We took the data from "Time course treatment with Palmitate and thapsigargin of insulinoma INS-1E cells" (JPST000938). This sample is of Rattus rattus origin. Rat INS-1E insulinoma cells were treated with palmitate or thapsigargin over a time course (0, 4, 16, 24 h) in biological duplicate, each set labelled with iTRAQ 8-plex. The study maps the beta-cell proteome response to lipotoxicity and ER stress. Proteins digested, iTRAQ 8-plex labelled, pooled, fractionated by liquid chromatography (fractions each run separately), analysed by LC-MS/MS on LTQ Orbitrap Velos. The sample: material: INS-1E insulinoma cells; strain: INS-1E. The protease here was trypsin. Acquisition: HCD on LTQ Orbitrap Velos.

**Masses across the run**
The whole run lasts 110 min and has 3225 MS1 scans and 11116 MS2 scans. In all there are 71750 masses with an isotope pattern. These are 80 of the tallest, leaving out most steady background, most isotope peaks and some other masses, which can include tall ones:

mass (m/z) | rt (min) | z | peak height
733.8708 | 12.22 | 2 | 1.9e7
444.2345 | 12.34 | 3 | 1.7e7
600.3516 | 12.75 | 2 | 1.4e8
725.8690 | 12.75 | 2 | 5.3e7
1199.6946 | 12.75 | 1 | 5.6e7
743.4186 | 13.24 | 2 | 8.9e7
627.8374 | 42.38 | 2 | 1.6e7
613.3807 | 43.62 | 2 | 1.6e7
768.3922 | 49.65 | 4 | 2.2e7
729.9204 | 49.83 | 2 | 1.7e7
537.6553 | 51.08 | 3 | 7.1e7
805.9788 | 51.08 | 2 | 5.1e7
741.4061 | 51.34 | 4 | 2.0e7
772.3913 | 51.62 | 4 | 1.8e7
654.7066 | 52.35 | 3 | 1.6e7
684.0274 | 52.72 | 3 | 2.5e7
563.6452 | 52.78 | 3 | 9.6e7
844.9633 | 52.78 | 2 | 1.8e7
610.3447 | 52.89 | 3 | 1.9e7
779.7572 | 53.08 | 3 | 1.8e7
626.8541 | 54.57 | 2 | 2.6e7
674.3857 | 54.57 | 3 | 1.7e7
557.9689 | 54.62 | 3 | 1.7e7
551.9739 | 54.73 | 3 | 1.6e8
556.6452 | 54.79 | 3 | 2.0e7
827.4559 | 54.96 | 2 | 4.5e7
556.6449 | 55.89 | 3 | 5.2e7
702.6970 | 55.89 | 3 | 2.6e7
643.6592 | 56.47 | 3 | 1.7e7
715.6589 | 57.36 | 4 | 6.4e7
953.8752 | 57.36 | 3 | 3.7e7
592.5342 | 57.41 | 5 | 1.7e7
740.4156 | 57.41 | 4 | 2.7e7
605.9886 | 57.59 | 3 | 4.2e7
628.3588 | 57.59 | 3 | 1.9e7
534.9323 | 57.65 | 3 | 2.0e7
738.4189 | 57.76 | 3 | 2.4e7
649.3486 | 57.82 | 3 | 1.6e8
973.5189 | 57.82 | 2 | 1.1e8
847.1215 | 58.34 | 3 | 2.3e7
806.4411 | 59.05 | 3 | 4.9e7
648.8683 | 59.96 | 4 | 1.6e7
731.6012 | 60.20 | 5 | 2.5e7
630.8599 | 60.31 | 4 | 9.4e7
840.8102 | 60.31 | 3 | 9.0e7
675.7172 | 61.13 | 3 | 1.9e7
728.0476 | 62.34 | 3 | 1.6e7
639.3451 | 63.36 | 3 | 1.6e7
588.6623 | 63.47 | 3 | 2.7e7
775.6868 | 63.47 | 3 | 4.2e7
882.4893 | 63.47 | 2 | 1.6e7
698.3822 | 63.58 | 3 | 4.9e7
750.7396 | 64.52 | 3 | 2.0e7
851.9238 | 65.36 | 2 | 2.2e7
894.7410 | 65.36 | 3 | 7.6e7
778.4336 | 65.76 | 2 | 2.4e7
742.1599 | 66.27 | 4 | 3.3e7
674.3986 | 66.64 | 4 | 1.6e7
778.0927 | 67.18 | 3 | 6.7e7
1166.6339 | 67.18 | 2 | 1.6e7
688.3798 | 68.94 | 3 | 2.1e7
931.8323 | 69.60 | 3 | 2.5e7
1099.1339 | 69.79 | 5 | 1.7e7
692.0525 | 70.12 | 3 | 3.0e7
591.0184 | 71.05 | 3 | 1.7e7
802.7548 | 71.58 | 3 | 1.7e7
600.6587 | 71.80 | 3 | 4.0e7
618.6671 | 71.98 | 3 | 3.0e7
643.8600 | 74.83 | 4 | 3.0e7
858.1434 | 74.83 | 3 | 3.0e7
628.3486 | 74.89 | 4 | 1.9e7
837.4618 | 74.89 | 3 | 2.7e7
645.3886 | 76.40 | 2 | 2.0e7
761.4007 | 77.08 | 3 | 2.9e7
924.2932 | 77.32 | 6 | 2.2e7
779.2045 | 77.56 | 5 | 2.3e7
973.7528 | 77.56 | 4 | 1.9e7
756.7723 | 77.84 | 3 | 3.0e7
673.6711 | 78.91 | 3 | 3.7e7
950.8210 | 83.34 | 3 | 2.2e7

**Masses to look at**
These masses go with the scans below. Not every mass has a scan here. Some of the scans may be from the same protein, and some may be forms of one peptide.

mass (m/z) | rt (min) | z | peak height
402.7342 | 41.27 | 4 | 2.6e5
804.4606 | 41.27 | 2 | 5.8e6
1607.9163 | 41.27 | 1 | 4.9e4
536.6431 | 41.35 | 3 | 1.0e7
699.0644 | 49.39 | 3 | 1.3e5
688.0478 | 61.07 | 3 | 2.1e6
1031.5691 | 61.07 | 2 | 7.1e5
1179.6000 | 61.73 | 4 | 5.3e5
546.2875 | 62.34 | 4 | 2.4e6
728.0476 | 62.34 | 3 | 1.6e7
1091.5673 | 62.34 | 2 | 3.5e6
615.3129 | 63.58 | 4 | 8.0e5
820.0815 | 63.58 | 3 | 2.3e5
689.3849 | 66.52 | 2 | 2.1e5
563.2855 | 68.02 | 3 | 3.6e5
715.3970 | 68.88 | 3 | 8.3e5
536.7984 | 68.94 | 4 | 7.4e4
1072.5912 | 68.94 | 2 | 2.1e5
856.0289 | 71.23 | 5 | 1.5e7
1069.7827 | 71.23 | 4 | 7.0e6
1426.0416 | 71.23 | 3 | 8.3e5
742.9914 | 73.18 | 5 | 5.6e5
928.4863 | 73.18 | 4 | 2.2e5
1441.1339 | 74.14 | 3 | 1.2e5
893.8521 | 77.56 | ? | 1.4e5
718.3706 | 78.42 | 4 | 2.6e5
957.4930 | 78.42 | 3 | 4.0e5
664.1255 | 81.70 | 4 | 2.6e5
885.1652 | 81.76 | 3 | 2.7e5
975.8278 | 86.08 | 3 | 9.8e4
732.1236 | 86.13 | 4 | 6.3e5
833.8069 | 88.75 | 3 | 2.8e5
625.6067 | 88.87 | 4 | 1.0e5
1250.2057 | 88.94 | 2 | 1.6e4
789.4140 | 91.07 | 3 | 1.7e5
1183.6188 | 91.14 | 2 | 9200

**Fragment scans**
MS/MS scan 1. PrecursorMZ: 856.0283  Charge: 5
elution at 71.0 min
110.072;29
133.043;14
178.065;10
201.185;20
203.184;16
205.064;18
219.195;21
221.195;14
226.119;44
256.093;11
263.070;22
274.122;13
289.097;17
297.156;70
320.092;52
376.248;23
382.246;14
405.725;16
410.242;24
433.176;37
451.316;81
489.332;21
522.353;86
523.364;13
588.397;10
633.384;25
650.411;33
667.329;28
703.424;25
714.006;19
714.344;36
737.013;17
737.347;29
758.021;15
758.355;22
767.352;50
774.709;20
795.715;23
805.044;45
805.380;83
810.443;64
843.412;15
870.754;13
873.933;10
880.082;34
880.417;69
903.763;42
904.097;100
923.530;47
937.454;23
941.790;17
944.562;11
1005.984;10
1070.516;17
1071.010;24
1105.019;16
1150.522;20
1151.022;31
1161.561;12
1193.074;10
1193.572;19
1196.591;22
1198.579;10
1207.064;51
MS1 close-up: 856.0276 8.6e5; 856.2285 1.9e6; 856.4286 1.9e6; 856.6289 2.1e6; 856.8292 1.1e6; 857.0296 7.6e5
Call: (itraq8)-AIVDC(cam)GFEHPSEVQHEC(cam)IPQAILGM(ox)DVLC(cam)QAK(itraq8) (prob. 99%)
Protein: Spliceosome RNA helicase Ddx39b (Ddx39b, Q63413, Rattus norvegicus) (or a close relative)
Fragment annotation: b21^3 13C (904.097), y2 (522.353), b18^3 13C (805.380), y1 (451.316), internal PQA (297.156), b20^3 13C (880.417), y4 (810.443), internal GM(ox)D (320.092), b18^2 (1207.064), b17^3 (767.352), y5 (923.530), b18^3 (805.044), internal PQ (226.119), b21^3 (903.763), internal LGM(ox)D (433.176), b16^3 13C (714.344), b20^3 (880.082), y3 (650.411), b17^2 13C (1151.022), imm(H) (110.072), b9^2 (667.329), y3-NH3 (633.384), b4 (703.424), b16^2 13C (1071.010), internal IPQA (410.242), b14^2 (937.454), b1 (376.248), y30^5 (758.355), internal M(ox)D (263.070), b8 (1196.591), b2 (489.332), b17^2 (1150.522), b16^3 (714.006), internal GM(ox) (205.064), b16^2 (1070.516), internal C(cam)Q (289.097), y4^2 (405.725), imm(C(cam)) (133.043), internal C(cam)I (274.122), y2 13C (523.364), b3 (588.397), b15^2 (1005.984)

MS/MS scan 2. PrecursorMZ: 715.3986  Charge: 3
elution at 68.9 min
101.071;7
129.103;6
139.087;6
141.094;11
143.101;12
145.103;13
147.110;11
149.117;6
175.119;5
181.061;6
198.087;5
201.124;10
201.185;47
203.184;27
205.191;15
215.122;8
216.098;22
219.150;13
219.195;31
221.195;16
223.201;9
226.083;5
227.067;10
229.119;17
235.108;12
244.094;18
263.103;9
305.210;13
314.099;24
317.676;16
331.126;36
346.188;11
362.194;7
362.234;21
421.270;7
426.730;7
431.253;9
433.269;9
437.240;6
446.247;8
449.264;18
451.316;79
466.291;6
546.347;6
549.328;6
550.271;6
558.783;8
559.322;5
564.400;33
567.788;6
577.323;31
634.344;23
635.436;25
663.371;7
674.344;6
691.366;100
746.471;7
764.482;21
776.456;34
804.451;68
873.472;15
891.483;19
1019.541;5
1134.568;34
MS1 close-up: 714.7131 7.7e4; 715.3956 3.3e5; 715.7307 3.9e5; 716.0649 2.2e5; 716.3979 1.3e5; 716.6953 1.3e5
Call: (itraq8)-GSQGGLSQDFVEALK(itraq8) (prob. 99%)
Protein: Probable D-lactate dehydrogenase, mitochondrial (Ldhd, A0A0G2K1W9, Rattus norvegicus)
Fragment annotation: b5 (691.366), y1 (451.316), b6 (804.451), internal SQD (331.126), a6 (776.456), b9 (1134.568), y2 (564.400), b3 (577.323), y3 (635.436), b4 (634.344), internal SQ (216.098), b1 (362.234), y4 (764.482), b7 (891.483), b2 (449.264), internal QD (244.094), internal VE (229.119), b7-H2O (873.472), tag ion (305.210), internal DF-CO (235.108), internal LS (201.124), b2-H2O (431.253), internal DF (263.103), a5 (663.371), y4-H2O (746.471), imm(Q) (101.071), a2 (421.270), a3 (549.328), b5-NH3 (674.344), b8 (1019.541), internal SQ-H2O (198.087)

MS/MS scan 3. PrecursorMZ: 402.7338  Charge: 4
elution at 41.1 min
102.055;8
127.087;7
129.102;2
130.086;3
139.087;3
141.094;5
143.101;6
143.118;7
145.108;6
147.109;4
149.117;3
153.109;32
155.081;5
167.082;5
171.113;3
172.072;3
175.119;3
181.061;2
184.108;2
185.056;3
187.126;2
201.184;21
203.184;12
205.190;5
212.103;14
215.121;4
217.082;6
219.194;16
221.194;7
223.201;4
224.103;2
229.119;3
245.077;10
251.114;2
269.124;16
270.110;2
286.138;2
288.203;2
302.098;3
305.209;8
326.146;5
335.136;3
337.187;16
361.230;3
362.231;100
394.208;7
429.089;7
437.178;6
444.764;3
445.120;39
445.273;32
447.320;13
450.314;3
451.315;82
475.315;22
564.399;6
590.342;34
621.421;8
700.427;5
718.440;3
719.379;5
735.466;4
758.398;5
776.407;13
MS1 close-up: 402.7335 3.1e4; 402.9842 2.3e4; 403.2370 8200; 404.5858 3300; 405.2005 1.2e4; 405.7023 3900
Call: (itraq8)-GIDEGPNGLK(itraq8) (prob. 99%)
Protein: Glycerol-3-phosphate dehydrogenase [NAD(+)], cytoplasmic (Gpd1, O35077, Rattus norvegicus)
Fragment annotation: b1 (362.231), y1 (451.315), b3 (590.342), y6^2 (445.273), b2 (475.315), internal GPN (269.124), internal PN (212.103), b5 (776.407), a2 (447.320), internal DE (245.077), y3 (621.421), tag ion (305.209), imm(E) (102.055), internal GL-CO (143.118), internal GP-CO (127.087), y2 (564.399), internal DE-CO (217.082), b4 (719.379), internal GPNG (326.146), internal GP (155.081), b5-H2O (758.398), y4 (735.466), internal DEG (302.098), internal GL (171.113), y4-NH3 (718.440), internal NG (172.072), internal ID (229.119), internal PN-CO (184.108)

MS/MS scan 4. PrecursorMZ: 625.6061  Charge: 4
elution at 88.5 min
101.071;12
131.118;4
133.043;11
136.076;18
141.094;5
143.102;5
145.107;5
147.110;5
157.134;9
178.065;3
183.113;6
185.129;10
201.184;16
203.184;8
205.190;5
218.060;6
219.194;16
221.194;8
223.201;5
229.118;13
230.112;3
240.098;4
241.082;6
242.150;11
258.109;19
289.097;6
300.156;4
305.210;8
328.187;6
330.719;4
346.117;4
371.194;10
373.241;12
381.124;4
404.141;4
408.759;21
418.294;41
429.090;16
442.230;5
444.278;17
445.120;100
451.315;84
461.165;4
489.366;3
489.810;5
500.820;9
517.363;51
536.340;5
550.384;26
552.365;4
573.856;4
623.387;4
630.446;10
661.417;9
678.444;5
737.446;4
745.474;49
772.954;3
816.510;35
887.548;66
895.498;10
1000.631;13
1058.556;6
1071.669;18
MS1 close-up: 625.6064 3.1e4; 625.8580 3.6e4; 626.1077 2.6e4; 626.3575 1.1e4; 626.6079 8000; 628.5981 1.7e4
Call: (itraq8)-LVLDAALALQEYGC(cam)QVK(itraq8) (prob. 99%)
Protein: Alpha-1,3/1,6-mannosyltransferase ALG2 (Alg2, A6KJG8, Rattus norvegicus)
Fragment annotation: y1 (451.315), b6 (887.548), b2 (517.363), b4 (745.474), b1 (418.294), b5 (816.510), y2 (550.384), internal QE (258.109), imm(Y) (136.076), b8 (1071.669), b7 (1000.631), internal LD (229.118), imm(Q) (101.071), internal LQ (242.150), imm(C(cam)) (133.043), b3 (630.446), y5 (895.498), internal AL (185.129), internal LQE (371.194), internal AL-CO (157.134), y3-NH3 (661.417), tag ion (305.210), internal GC(cam) (218.060), internal C(cam)Q (289.097), internal VLD (328.187), y6 (1058.556), internal ALQE (442.230), y3 (678.444), internal LDA (300.156), internal YGC(cam) (381.124), internal GC(cam)Q (346.117), internal QE-H2O (240.098), internal QE-CO (230.112), a2 (489.366)

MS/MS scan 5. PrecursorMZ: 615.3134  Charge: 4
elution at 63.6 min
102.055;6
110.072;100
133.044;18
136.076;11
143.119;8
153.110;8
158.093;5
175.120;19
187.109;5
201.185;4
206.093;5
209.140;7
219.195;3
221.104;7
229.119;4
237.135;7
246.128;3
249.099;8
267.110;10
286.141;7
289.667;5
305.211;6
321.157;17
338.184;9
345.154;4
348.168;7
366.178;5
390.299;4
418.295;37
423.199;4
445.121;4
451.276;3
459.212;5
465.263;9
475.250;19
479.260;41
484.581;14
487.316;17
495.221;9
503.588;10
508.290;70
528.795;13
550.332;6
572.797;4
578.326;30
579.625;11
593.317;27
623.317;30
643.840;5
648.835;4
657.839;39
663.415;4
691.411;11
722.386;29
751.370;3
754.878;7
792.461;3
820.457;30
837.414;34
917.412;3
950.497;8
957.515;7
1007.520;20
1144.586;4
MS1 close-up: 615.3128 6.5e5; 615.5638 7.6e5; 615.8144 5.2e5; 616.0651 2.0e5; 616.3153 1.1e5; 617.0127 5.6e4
Call: (itraq8)-LC(cam)IEHVEEHGLDVDGIYR (prob. 99%)
Protein: Rho GTPase-activating protein 12 (Arhgap12, A0A8I6AN18, Rattus norvegicus)
Fragment annotation: imm(H) (110.072), y4 (508.290), b5^2 (479.260), b8^2 (657.839), b1 (418.295), y7 (837.414), b4 (820.457), b2 (578.326), y5 (623.317), y6 (722.386), b7^2 (593.317), y9 (1007.520), y1 (175.120), imm(C(cam)) (133.044), y2-NH3 (321.157), b9^3 (484.581), b6^2 (528.795), b12^3 (579.625), imm(Y) (136.076), b3 (691.411), internal EH (267.110), b10^3 (503.588), y2 (338.184), internal EHVE (495.221), internal EH-H2O (249.099), y8 (950.497), internal GLD (286.141), internal HV (237.135), internal HV-CO (209.140), internal EHV-H2O (348.168), b5 (957.515), b10^2 (754.878), a2 (550.332), imm(E) (102.055), tag ion (305.211), internal EHV (366.178), y1-NH3 (158.093), b8-H2O^2 (648.835), internal HGLD (423.199), y10^2 (572.797), y10 (1144.586), a1 (390.299), a3 (663.415), internal VE (229.119), a4 (792.461), y13^2 (751.370)

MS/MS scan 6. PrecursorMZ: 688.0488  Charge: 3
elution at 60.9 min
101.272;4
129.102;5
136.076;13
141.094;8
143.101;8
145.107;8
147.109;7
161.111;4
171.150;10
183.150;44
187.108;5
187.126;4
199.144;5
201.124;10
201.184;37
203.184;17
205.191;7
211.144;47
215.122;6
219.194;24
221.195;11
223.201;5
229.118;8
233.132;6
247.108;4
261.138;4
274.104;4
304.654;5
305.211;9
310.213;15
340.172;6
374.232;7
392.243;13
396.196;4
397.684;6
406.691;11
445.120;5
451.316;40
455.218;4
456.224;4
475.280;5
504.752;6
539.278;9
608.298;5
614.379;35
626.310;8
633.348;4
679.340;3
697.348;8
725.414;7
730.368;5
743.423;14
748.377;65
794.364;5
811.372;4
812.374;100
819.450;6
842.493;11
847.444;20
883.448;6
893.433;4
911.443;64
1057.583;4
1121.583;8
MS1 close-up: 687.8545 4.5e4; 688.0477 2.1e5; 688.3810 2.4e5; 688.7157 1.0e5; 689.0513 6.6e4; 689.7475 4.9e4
Call: (itraq8)-SM(ox)SADVPLVVEYK(itraq8) (prob. 99%)
Protein: Proliferating cell nuclear antigen (Pcna, P04961, Rattus norvegicus)
Fragment annotation: b5 (812.374), b5-CH4SO (748.377), b6 (911.443), internal PL (211.144), internal PL-CO (183.150), y1 (451.316), y2 (614.379), b6-CH4SO (847.444), internal VPL (310.213), y3 (743.423), imm(Y) (136.076), b1 (392.243), y4 (842.493), internal VV-CO (171.150), internal VE-CO (201.124), tag ion (305.211), b2 (539.278), b4 (697.348), b8 (1121.583), b3 (626.310), internal VE (229.118), y3-H2O (725.414), a6 (883.448), internal VV (199.144), b3-H2O (608.298), b2-CH4SO (475.280), b5-H2O (794.364), b8-CH4SO (1057.583), b4-CH4SO (633.348), internal SAD (274.104), b6-H2O (893.433), b4-H2O (679.340)

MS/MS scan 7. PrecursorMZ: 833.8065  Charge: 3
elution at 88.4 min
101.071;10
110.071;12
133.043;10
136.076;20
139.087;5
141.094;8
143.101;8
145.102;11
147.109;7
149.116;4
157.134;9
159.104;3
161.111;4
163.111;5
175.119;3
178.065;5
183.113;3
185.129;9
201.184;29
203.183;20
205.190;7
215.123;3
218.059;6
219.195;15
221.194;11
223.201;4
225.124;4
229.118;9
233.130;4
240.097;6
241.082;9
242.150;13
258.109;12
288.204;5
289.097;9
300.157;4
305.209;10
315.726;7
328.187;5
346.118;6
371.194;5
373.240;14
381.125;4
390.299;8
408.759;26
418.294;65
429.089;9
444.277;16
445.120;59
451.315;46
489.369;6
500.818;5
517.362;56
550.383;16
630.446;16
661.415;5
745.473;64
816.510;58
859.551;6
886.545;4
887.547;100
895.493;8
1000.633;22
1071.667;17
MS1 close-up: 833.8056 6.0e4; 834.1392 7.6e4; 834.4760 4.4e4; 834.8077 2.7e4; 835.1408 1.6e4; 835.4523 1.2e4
Same neutral mass as scan 4, at another charge and at about the same time. Recurring here: scan 4's b4, b5, b6, b7, b8, y1, y2 and y5.
Call: (itraq8)-LVLDAALALQEYGC(cam)QVK(itraq8) (prob. 99%)
Protein: Alpha-1,3/1,6-mannosyltransferase ALG2 (Alg2, A6KJG8, Rattus norvegicus)
Fragment annotation: b6 (887.547), b1 (418.294), b4 (745.473), b5 (816.510), b2 (517.362), y1 (451.315), b7 (1000.633), imm(Y) (136.076), b8 (1071.667), y2 (550.383), b3 (630.446), internal LQ (242.150), internal QE (258.109), tag ion (305.209), imm(Q) (101.071), imm(C(cam)) (133.043), internal LD (229.118), internal AL-CO (157.134), internal C(cam)Q (289.097), internal AL (185.129), y5 (895.493), a1 (390.299), internal GC(cam)Q (346.118), internal GC(cam) (218.059), a2 (489.369), a6 (859.551), internal QE-H2O (240.097), internal VLD (328.187), y3-NH3 (661.415), internal LQE (371.194), internal YGC(cam) (381.125), internal LDA (300.157)

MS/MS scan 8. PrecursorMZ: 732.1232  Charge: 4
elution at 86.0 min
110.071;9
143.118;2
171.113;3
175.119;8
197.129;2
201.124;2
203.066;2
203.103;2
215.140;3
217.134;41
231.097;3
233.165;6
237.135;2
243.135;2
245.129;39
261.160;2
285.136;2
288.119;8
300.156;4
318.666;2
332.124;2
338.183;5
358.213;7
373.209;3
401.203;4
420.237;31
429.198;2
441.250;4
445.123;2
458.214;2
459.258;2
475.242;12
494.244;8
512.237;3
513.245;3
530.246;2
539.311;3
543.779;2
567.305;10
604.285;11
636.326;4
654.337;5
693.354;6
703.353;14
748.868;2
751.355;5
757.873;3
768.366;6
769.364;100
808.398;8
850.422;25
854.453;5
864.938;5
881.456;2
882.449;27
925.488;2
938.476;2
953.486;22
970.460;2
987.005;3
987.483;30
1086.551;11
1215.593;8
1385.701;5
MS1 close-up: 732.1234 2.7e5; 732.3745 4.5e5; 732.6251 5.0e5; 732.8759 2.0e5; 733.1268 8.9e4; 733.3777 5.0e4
Call: (itraq8)-DFSDLAPFITEGLEVHFVEHYR (prob. 99%)
Protein: Lon protease homolog, mitochondrial (Lonp1, Q924S5, Rattus norvegicus)
Fragment annotation: b4 (769.364), internal PF-CO (217.134), internal PF (245.129), b1 (420.237), y7 (987.483), b5 (882.449), y6 (850.422), b6 (953.486), y5 (703.353), y3 (475.242), y4 (604.285), y8 (1086.551), b2 (567.305), imm(H) (110.071), y7^2 (494.244), y13^2 (808.398), y9 (1215.593), internal TEG (288.119), y1 (175.119), internal PFI (358.213), y11^2 (693.354), internal FI-CO (233.165), b3 (654.337), a5 (854.453), y2 (338.183), b4-H2O (751.355), y11 (1385.701), y14^2 (864.938), internal DLA (300.156), internal ITEG (401.203), b3-H2O (636.326), a2 (539.311), internal TE (231.097), y16^2 (987.005), internal EVHF (513.245), y12^2 (757.873), internal GL (171.113), internal IT (215.140), y15^2 (938.476), internal VH (237.135), y3-NH3 (458.214), internal TE-CO (203.103), y8^2 (543.779), internal PFIT (459.258), internal HF (285.136), internal FI (261.160), internal GL-CO (143.118), a6 (925.488), internal EGLE (429.198), y7-NH3 (970.460), internal LE (243.135), internal IT-H2O (197.129), y12-H2O^2 (748.868), internal SD (203.066)

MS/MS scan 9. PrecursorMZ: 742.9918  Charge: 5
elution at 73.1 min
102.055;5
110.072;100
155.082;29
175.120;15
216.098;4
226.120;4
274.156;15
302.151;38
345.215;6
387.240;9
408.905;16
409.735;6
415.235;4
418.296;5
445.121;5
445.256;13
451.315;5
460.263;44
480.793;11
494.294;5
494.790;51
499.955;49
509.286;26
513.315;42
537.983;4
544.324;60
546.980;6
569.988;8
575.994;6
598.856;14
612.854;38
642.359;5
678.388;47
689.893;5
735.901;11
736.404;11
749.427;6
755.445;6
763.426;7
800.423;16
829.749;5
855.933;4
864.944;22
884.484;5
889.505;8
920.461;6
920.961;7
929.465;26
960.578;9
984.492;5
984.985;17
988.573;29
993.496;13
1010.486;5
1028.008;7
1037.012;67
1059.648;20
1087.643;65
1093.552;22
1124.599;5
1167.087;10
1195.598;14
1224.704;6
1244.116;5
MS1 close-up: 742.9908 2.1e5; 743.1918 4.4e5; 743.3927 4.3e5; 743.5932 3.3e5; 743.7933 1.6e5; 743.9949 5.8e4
Call: (itraq8)-LRDEAVVHPGFLSQEEEDTLTRELEPQLR (prob. 99%)
Protein: Alpha-ketoglutarate-dependent dioxygenase alkB homolog 7, mitochondrial (Alkbh7, M0R7T2, Rattus norvegicus)
Fragment annotation: imm(H) (110.072), y17^2 (1037.012), b7 (1087.643), b7^2 (544.324), b6^2 (494.790), y11^2 (678.388), b10^3 (460.263), y4 (513.315), b8^2 (612.854), internal PGF (302.151), internal PG (155.082), b6 (988.573), y15^2 (929.465), b11^3 (509.286), y14^2 (864.944), y18^2 (1093.552), a7 (1059.648), y16-NH3^2 (984.985), y13^2 (800.423), b8^3 (408.905), y1 (175.120), y20^2 (1195.598), b5^2 (445.256), y16^2 (993.496), y12^2 13C (736.404), y12^2 (735.901), y19^2 (1167.087), a6 (960.578), b5 (889.505), y15-NH3^2 (920.961), b11^2 (763.426), y17-H2O^2 (1028.008), b13^3 (575.994), b8 (1224.704), y6 (755.445), b12^3 (546.980), b3^2 (345.215), b4^2 (409.735), y15-H2O^2 (920.461), imm(E) (102.055), y7 (884.484), b1 (418.296), y9-NH3 (1124.599), y5 (642.359), b10^2 (689.893), y21^3 (829.749), y16-H2O^2 (984.492), y21^2 (1244.116), internal PGFL (415.235), internal PQ (226.120), internal SQ (216.098), y14-H2O^2 (855.933)

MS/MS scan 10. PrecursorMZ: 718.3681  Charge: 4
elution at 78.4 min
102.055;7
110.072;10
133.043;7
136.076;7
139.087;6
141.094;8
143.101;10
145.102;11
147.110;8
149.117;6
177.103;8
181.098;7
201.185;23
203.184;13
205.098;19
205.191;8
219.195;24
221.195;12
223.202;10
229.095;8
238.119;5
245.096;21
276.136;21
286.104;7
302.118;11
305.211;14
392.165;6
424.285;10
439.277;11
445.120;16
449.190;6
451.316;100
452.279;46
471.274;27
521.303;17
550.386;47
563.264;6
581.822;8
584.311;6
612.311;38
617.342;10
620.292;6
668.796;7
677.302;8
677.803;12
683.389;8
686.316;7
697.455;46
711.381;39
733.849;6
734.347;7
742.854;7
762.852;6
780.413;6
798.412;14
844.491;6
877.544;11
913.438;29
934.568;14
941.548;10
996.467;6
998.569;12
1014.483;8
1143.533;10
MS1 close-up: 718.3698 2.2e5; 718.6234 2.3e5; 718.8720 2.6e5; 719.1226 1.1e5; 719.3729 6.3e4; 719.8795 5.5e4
Call: (itraq8)-FC(cam)VSDTENNLGFALGPM(ox)FVK(itraq8) (prob. 99%)
Protein: Endothelin-converting enzyme 1 (Ece1, P42893, Rattus norvegicus)
Fragment annotation: y1 (451.316), y2 (550.386), y3 (697.455), b1 (452.279), b3 (711.381), b2 (612.311), b5 (913.438), y5^2 (471.274), internal PM(ox) (245.096), internal GFA (276.136), internal GF (205.098), tag ion (305.211), b4 (798.412), y6-CH4SO (934.568), y6 (998.569), y5-CH4SO (877.544), y5-CH4SO^2 (439.277), internal GPM(ox) (302.118), y5 (941.548), b7 (1143.533), a1 (424.285), a3 (683.389), internal NN (229.095), internal GF-CO (177.103), b6 (1014.483), imm(E) (102.055), imm(C(cam)) (133.043), internal PM(ox)F (392.165), b6-H2O (996.467), y4 (844.491), internal GPM(ox)F (449.190), a2 (584.311)

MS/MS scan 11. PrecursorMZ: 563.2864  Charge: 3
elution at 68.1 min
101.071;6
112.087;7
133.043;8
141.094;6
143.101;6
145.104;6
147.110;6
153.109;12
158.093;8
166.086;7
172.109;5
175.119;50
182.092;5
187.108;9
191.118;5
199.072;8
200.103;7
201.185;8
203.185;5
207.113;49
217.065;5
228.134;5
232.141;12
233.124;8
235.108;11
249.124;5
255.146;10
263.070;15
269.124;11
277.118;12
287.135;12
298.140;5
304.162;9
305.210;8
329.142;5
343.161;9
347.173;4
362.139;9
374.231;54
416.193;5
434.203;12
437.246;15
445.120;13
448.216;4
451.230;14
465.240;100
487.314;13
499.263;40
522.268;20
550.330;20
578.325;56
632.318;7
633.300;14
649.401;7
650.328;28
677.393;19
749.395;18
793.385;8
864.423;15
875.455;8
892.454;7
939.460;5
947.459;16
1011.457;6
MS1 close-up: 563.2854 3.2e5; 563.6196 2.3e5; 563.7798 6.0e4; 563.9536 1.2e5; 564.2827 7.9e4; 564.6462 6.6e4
Call: (itraq8)-C(cam)LVM(ox)DVQAFER (prob. 99%)
Protein: cAMP-dependent protein kinase type II-alpha regulatory subunit (Prkar2a, P12368, Rattus norvegicus)
Fragment annotation: b1 (465.240), b2 (578.325), y1 (175.119), y5 (650.328), a2 (550.330), y4 (522.268), b3 (677.393), y6 (749.395), y8-CH4SO (947.459), y7 (864.423), a1 (437.246), internal M(ox)D (263.070), y3 (451.230), y5-NH3 (633.300), y2-NH3 (287.135), y3-NH3 (434.203), internal FE (277.118), y2 (304.162), internal DVQ (343.161), internal VM(ox)D (362.139), y1-NH3 (158.093), imm(C(cam)) (133.043), b5-CH4SO (875.455), tag ion (305.210), a3 (649.401), y5-H2O (632.318), internal QA (200.103), imm(R-NH3) (112.087), imm(Q) (101.071), y8 (1011.457), internal VQ (228.134), internal FE-CO (249.124), b5 (939.460), internal QA-CO (172.109), internal QAF (347.173)

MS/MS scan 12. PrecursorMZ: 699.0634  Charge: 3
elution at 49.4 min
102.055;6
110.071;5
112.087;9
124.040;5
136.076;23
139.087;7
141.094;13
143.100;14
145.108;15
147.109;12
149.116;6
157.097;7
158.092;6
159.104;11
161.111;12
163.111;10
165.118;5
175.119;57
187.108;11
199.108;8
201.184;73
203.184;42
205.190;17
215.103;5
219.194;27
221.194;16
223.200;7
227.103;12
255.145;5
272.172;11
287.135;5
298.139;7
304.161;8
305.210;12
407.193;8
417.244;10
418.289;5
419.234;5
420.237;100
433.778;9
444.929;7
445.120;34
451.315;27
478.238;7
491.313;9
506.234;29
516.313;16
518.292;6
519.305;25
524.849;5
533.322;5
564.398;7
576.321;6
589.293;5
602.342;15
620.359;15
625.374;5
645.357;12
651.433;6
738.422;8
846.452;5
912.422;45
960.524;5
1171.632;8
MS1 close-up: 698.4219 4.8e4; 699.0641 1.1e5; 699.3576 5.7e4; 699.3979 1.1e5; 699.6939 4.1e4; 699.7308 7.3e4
Call: (itraq8)-DVTPEATK(itraq8)EVIER (prob. 99%)
Protein: Isoform 2 of Gephyrin (Gphn, Q03555-3, Rattus norvegicus) (or a close relative)
Fragment annotation: b1 (420.237), y1 (175.119), b2 (519.305), y4 (516.313), b3-H2O (602.342), b3 (620.359), y5 (645.357), tag ion (305.210), y3 (417.244), imm(R-NH3) (112.087), a2 (491.313), y2 (304.161), y10^2 (738.422), internal PEA (298.139), imm(E) (102.055), y1-NH3 (158.092), y8^2 (625.374), y2-NH3 (287.135), b5 (846.452), internal PEATK(itraq8)E (960.524)

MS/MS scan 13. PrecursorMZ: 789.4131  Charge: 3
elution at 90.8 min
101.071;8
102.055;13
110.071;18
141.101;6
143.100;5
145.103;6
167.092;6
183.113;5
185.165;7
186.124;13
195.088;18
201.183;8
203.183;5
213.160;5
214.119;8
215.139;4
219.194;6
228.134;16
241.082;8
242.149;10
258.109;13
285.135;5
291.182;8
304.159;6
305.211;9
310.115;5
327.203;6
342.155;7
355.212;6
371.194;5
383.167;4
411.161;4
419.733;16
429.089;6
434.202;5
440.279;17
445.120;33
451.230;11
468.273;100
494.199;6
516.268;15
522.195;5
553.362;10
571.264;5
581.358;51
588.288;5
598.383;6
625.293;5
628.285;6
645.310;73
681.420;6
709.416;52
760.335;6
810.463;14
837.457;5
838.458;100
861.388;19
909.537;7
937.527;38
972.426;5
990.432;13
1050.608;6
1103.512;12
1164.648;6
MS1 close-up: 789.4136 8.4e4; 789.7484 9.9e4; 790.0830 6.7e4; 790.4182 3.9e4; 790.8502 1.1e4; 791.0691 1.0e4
Call: (itraq8)-YLQEVINVLETDGHFRE (prob. 99%)
Protein: Nucleobindin-1 (Nucb1, Q63083, Rattus norvegicus)
Fragment annotation: b4 (838.458), b1 (468.273), y5 (645.310), b3 (709.416), b2 (581.358), b5 (937.527), y7 (861.388), imm(H) (110.071), internal GH (195.088), a1 (440.279), internal IN (228.134), a4 (810.463), y8 (990.432), imm(E) (102.055), internal QE (258.109), internal NV-CO (186.124), y9 (1103.512), y3 (451.230), internal LQ (242.149), a2 (553.362), tag ion (305.211), imm(Q) (101.071), internal NV (214.119), internal GHF (342.155), a5 (909.537), internal VI-CO (185.165), y6 (760.335), b7 (1164.648), b6 (1050.608), y5-NH3 (628.285), internal VIN (327.203), y2 (304.159), internal GH-CO (167.092), a3 (681.420), y8-H2O (972.426), internal LQE (371.194), y4 (588.288), y4-NH3 (571.264), internal DGH (310.115), internal HF (285.135), internal VI (213.160), y3-NH3 (434.202), internal TDGH (411.161)

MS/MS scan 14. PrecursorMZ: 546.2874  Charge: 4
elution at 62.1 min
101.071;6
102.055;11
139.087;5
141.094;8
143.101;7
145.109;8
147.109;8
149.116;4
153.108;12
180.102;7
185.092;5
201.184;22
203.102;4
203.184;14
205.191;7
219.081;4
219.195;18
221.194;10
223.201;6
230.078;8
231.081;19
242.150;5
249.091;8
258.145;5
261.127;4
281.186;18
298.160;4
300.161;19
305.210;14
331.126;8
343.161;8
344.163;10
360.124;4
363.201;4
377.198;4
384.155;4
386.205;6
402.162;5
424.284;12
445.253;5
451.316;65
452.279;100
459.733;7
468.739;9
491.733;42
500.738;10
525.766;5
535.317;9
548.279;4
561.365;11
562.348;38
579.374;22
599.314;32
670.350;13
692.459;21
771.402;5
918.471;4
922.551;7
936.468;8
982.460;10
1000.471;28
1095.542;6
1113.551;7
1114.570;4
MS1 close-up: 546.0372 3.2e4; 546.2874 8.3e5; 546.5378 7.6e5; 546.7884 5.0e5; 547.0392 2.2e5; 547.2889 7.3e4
Call: (itraq8)-FM(ox)ATNDLM(ox)TELQK(itraq8) (prob. 99%)
Protein: Cullin-associated NEDD8-dissociated protein 1 (Cand1, P97536, Rattus norvegicus)
Fragment annotation: b1 (452.279), y1 (451.316), y2-NH3 (562.348), b2 (599.314), b6 (1000.471), y2 (579.374), y3 (692.459), internal M(ox)T-H2O (231.081), tag ion (305.210), b3 (670.350), a1 (424.284), imm(E) (102.055), y2-H2O (561.365), b6-H2O (982.460), b2-CH4SO (535.317), b6-CH4SO (936.468), internal M(ox)T (249.091), internal ND (230.078), internal NDL (343.161), internal TND (331.126), y5 (922.551), b7 (1113.551), b7-H2O (1095.542), imm(Q) (101.071), b4 (771.402), internal ATND (402.162), internal LQ (242.150), b7 13C (1114.570), internal M(ox)A (219.081), internal LM(ox) (261.127)

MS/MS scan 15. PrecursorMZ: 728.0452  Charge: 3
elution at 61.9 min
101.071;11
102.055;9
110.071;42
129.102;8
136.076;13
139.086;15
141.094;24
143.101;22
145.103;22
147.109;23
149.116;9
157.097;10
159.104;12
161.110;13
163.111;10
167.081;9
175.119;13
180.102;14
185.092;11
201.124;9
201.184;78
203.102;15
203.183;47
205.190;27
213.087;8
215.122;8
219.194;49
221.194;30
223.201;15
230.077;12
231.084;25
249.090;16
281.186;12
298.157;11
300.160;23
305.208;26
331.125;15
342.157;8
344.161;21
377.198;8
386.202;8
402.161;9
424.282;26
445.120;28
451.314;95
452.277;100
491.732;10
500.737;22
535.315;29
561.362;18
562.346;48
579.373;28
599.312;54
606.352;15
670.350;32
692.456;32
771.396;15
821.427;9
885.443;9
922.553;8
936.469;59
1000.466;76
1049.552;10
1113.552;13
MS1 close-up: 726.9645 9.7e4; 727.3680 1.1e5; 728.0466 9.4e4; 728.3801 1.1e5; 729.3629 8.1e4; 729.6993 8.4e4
Same neutral mass as scan 14, in a different charge state and at about the same time. Shared peaks include scan 14's b3, b4, b6, b7, y1, y2, y3 and y5.
Call: (itraq8)-FM(ox)ATNDLM(ox)TELQK(itraq8) (prob. 99%)
Protein: Cullin-associated NEDD8-dissociated protein 1 (Cand1, P97536, Rattus norvegicus)
Fragment annotation: b1 (452.277), y1 (451.314), b6 (1000.466), b6-CH4SO (936.469), b2 (599.312), y2-NH3 (562.346), y3 (692.456), b3 (670.350), b2-CH4SO (535.315), y2 (579.373), tag ion (305.208), a1 (424.282), y2-H2O (561.362), b3-CH4SO (606.352), internal TND (331.125), b4 (771.396), b7 (1113.552), imm(Q) (101.071), b7-CH4SO (1049.552), b5 (885.443), imm(E) (102.055), internal ATND (402.161), y5 (922.553)

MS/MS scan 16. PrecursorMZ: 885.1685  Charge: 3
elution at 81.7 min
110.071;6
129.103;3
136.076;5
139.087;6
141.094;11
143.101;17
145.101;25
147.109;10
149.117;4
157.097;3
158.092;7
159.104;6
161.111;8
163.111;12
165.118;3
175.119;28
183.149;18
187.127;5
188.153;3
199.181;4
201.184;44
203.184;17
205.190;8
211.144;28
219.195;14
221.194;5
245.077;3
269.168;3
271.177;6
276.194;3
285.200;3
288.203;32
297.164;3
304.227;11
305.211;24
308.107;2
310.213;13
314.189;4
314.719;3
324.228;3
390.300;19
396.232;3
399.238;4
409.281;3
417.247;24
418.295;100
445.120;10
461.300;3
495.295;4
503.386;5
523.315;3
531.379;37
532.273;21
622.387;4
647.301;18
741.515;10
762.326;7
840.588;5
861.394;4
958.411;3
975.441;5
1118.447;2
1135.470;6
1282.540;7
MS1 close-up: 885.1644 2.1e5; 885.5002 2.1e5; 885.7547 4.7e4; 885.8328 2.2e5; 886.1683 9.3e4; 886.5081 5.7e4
Call: (itraq8)-IIPLVVK(itraq8)FC(cam)NVDDDELR (prob. 99%)
Protein: Cullin-associated NEDD8-dissociated protein 1 (Cand1, P97536, Rattus norvegicus)
Fragment annotation: b1 (418.295), b2 (531.379), y2 (288.203), internal IP (211.144), y1 (175.119), tag ion (305.211), y3 (417.247), y4 (532.273), a1 (390.300), y5 (647.301), internal IP-CO (183.149), internal PLV (310.213), b4 (741.515), y1-NH3 (158.092), y10 (1282.540), y6 (762.326), y9 (1135.470), y2-NH3 (271.177), y8 (975.441), a2 (503.386), b5 (840.588), y3-H2O (399.238), y7 (861.394), internal IPL (324.228), internal DE (245.077), internal PLVV (409.281), y8-NH3 (958.411), y9-NH3 (1118.447), internal FC(cam) (308.107)

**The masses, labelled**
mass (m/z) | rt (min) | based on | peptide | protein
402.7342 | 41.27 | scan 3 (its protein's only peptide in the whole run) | (itraq8)-GIDEGPNGLK(itraq8) | Gpd1 (rests on one peptide)
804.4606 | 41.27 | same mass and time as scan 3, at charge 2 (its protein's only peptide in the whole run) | (itraq8)-GIDEGPNGLK(itraq8) | Gpd1 (rests on one peptide)
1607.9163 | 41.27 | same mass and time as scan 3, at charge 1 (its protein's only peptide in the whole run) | (itraq8)-GIDEGPNGLK(itraq8) | Gpd1 (rests on one peptide)
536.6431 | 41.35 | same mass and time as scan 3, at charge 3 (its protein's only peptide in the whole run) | (itraq8)-GIDEGPNGLK(itraq8) | Gpd1 (rests on one peptide)
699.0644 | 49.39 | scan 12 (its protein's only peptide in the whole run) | (itraq8)-DVTPEATK(itraq8)EVIER | Gphn (or a close relative) (rests on one peptide)
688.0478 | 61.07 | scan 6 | (itraq8)-SM(ox)SADVPLVVEYK(itraq8) | Pcna
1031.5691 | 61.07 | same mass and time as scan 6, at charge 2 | (itraq8)-SM(ox)SADVPLVVEYK(itraq8) | Pcna
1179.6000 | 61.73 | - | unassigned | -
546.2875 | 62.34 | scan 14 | (itraq8)-FM(ox)ATNDLM(ox)TELQK(itraq8) | Cand1
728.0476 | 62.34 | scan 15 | (itraq8)-FM(ox)ATNDLM(ox)TELQK(itraq8) | Cand1
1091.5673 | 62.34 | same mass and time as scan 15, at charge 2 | (itraq8)-FM(ox)ATNDLM(ox)TELQK(itraq8) | Cand1
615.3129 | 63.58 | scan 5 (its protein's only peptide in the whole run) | (itraq8)-LC(cam)IEHVEEHGLDVDGIYR | Arhgap12 (rests on one peptide)
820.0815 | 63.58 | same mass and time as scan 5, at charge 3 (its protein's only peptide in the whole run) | (itraq8)-LC(cam)IEHVEEHGLDVDGIYR | Arhgap12 (rests on one peptide)
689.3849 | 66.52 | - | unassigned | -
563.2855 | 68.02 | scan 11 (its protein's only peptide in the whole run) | (itraq8)-C(cam)LVM(ox)DVQAFER | Prkar2a (rests on one peptide)
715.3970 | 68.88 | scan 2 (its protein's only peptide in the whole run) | (itraq8)-GSQGGLSQDFVEALK(itraq8) | Ldhd (rests on one peptide)
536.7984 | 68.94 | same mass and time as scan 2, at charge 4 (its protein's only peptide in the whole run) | (itraq8)-GSQGGLSQDFVEALK(itraq8) | Ldhd (rests on one peptide)
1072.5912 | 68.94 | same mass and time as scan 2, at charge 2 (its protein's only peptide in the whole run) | (itraq8)-GSQGGLSQDFVEALK(itraq8) | Ldhd (rests on one peptide)
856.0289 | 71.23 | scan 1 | (itraq8)-AIVDC(cam)GFEHPSEVQHEC(cam)IPQAILGM(ox)DVLC(cam)QAK(itraq8) | Ddx39b (or a close relative)
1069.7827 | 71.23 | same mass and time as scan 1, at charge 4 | (itraq8)-AIVDC(cam)GFEHPSEVQHEC(cam)IPQAILGM(ox)DVLC(cam)QAK(itraq8) | Ddx39b (or a close relative)
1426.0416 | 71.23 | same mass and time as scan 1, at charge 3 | (itraq8)-AIVDC(cam)GFEHPSEVQHEC(cam)IPQAILGM(ox)DVLC(cam)QAK(itraq8) | Ddx39b (or a close relative)
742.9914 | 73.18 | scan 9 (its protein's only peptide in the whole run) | (itraq8)-LRDEAVVHPGFLSQEEEDTLTRELEPQLR | Alkbh7 (rests on one peptide)
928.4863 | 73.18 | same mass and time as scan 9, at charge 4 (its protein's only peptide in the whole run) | (itraq8)-LRDEAVVHPGFLSQEEEDTLTRELEPQLR | Alkbh7 (rests on one peptide)
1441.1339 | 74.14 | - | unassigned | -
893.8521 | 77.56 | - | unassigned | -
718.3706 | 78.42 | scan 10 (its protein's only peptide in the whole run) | (itraq8)-FC(cam)VSDTENNLGFALGPM(ox)FVK(itraq8) | Ece1 (rests on one peptide)
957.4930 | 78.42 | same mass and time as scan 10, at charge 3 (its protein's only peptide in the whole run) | (itraq8)-FC(cam)VSDTENNLGFALGPM(ox)FVK(itraq8) | Ece1 (rests on one peptide)
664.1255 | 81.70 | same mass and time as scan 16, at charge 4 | (itraq8)-IIPLVVK(itraq8)FC(cam)NVDDDELR | Cand1
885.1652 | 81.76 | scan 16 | (itraq8)-IIPLVVK(itraq8)FC(cam)NVDDDELR | Cand1
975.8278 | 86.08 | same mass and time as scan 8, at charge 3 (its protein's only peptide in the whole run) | (itraq8)-DFSDLAPFITEGLEVHFVEHYR | Lonp1 (rests on one peptide)
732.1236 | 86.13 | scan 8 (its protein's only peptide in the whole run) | (itraq8)-DFSDLAPFITEGLEVHFVEHYR | Lonp1 (rests on one peptide)
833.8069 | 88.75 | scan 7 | (itraq8)-LVLDAALALQEYGC(cam)QVK(itraq8) | Alg2
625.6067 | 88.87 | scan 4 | (itraq8)-LVLDAALALQEYGC(cam)QVK(itraq8) | Alg2
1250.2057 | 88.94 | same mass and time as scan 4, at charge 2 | (itraq8)-LVLDAALALQEYGC(cam)QVK(itraq8) | Alg2
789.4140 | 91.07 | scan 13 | (itraq8)-YLQEVINVLETDGHFRE | Nucb1
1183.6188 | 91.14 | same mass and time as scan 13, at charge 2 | (itraq8)-YLQEVINVLETDGHFRE | Nucb1

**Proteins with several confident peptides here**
- Scans 14, 15 and 16: 2 peptides of Cullin-associated NEDD8-dissociated protein 1 (Cand1, P97536, Rattus norvegicus). These scans cover residues 24-36 and 256-272 of its 1230 residues.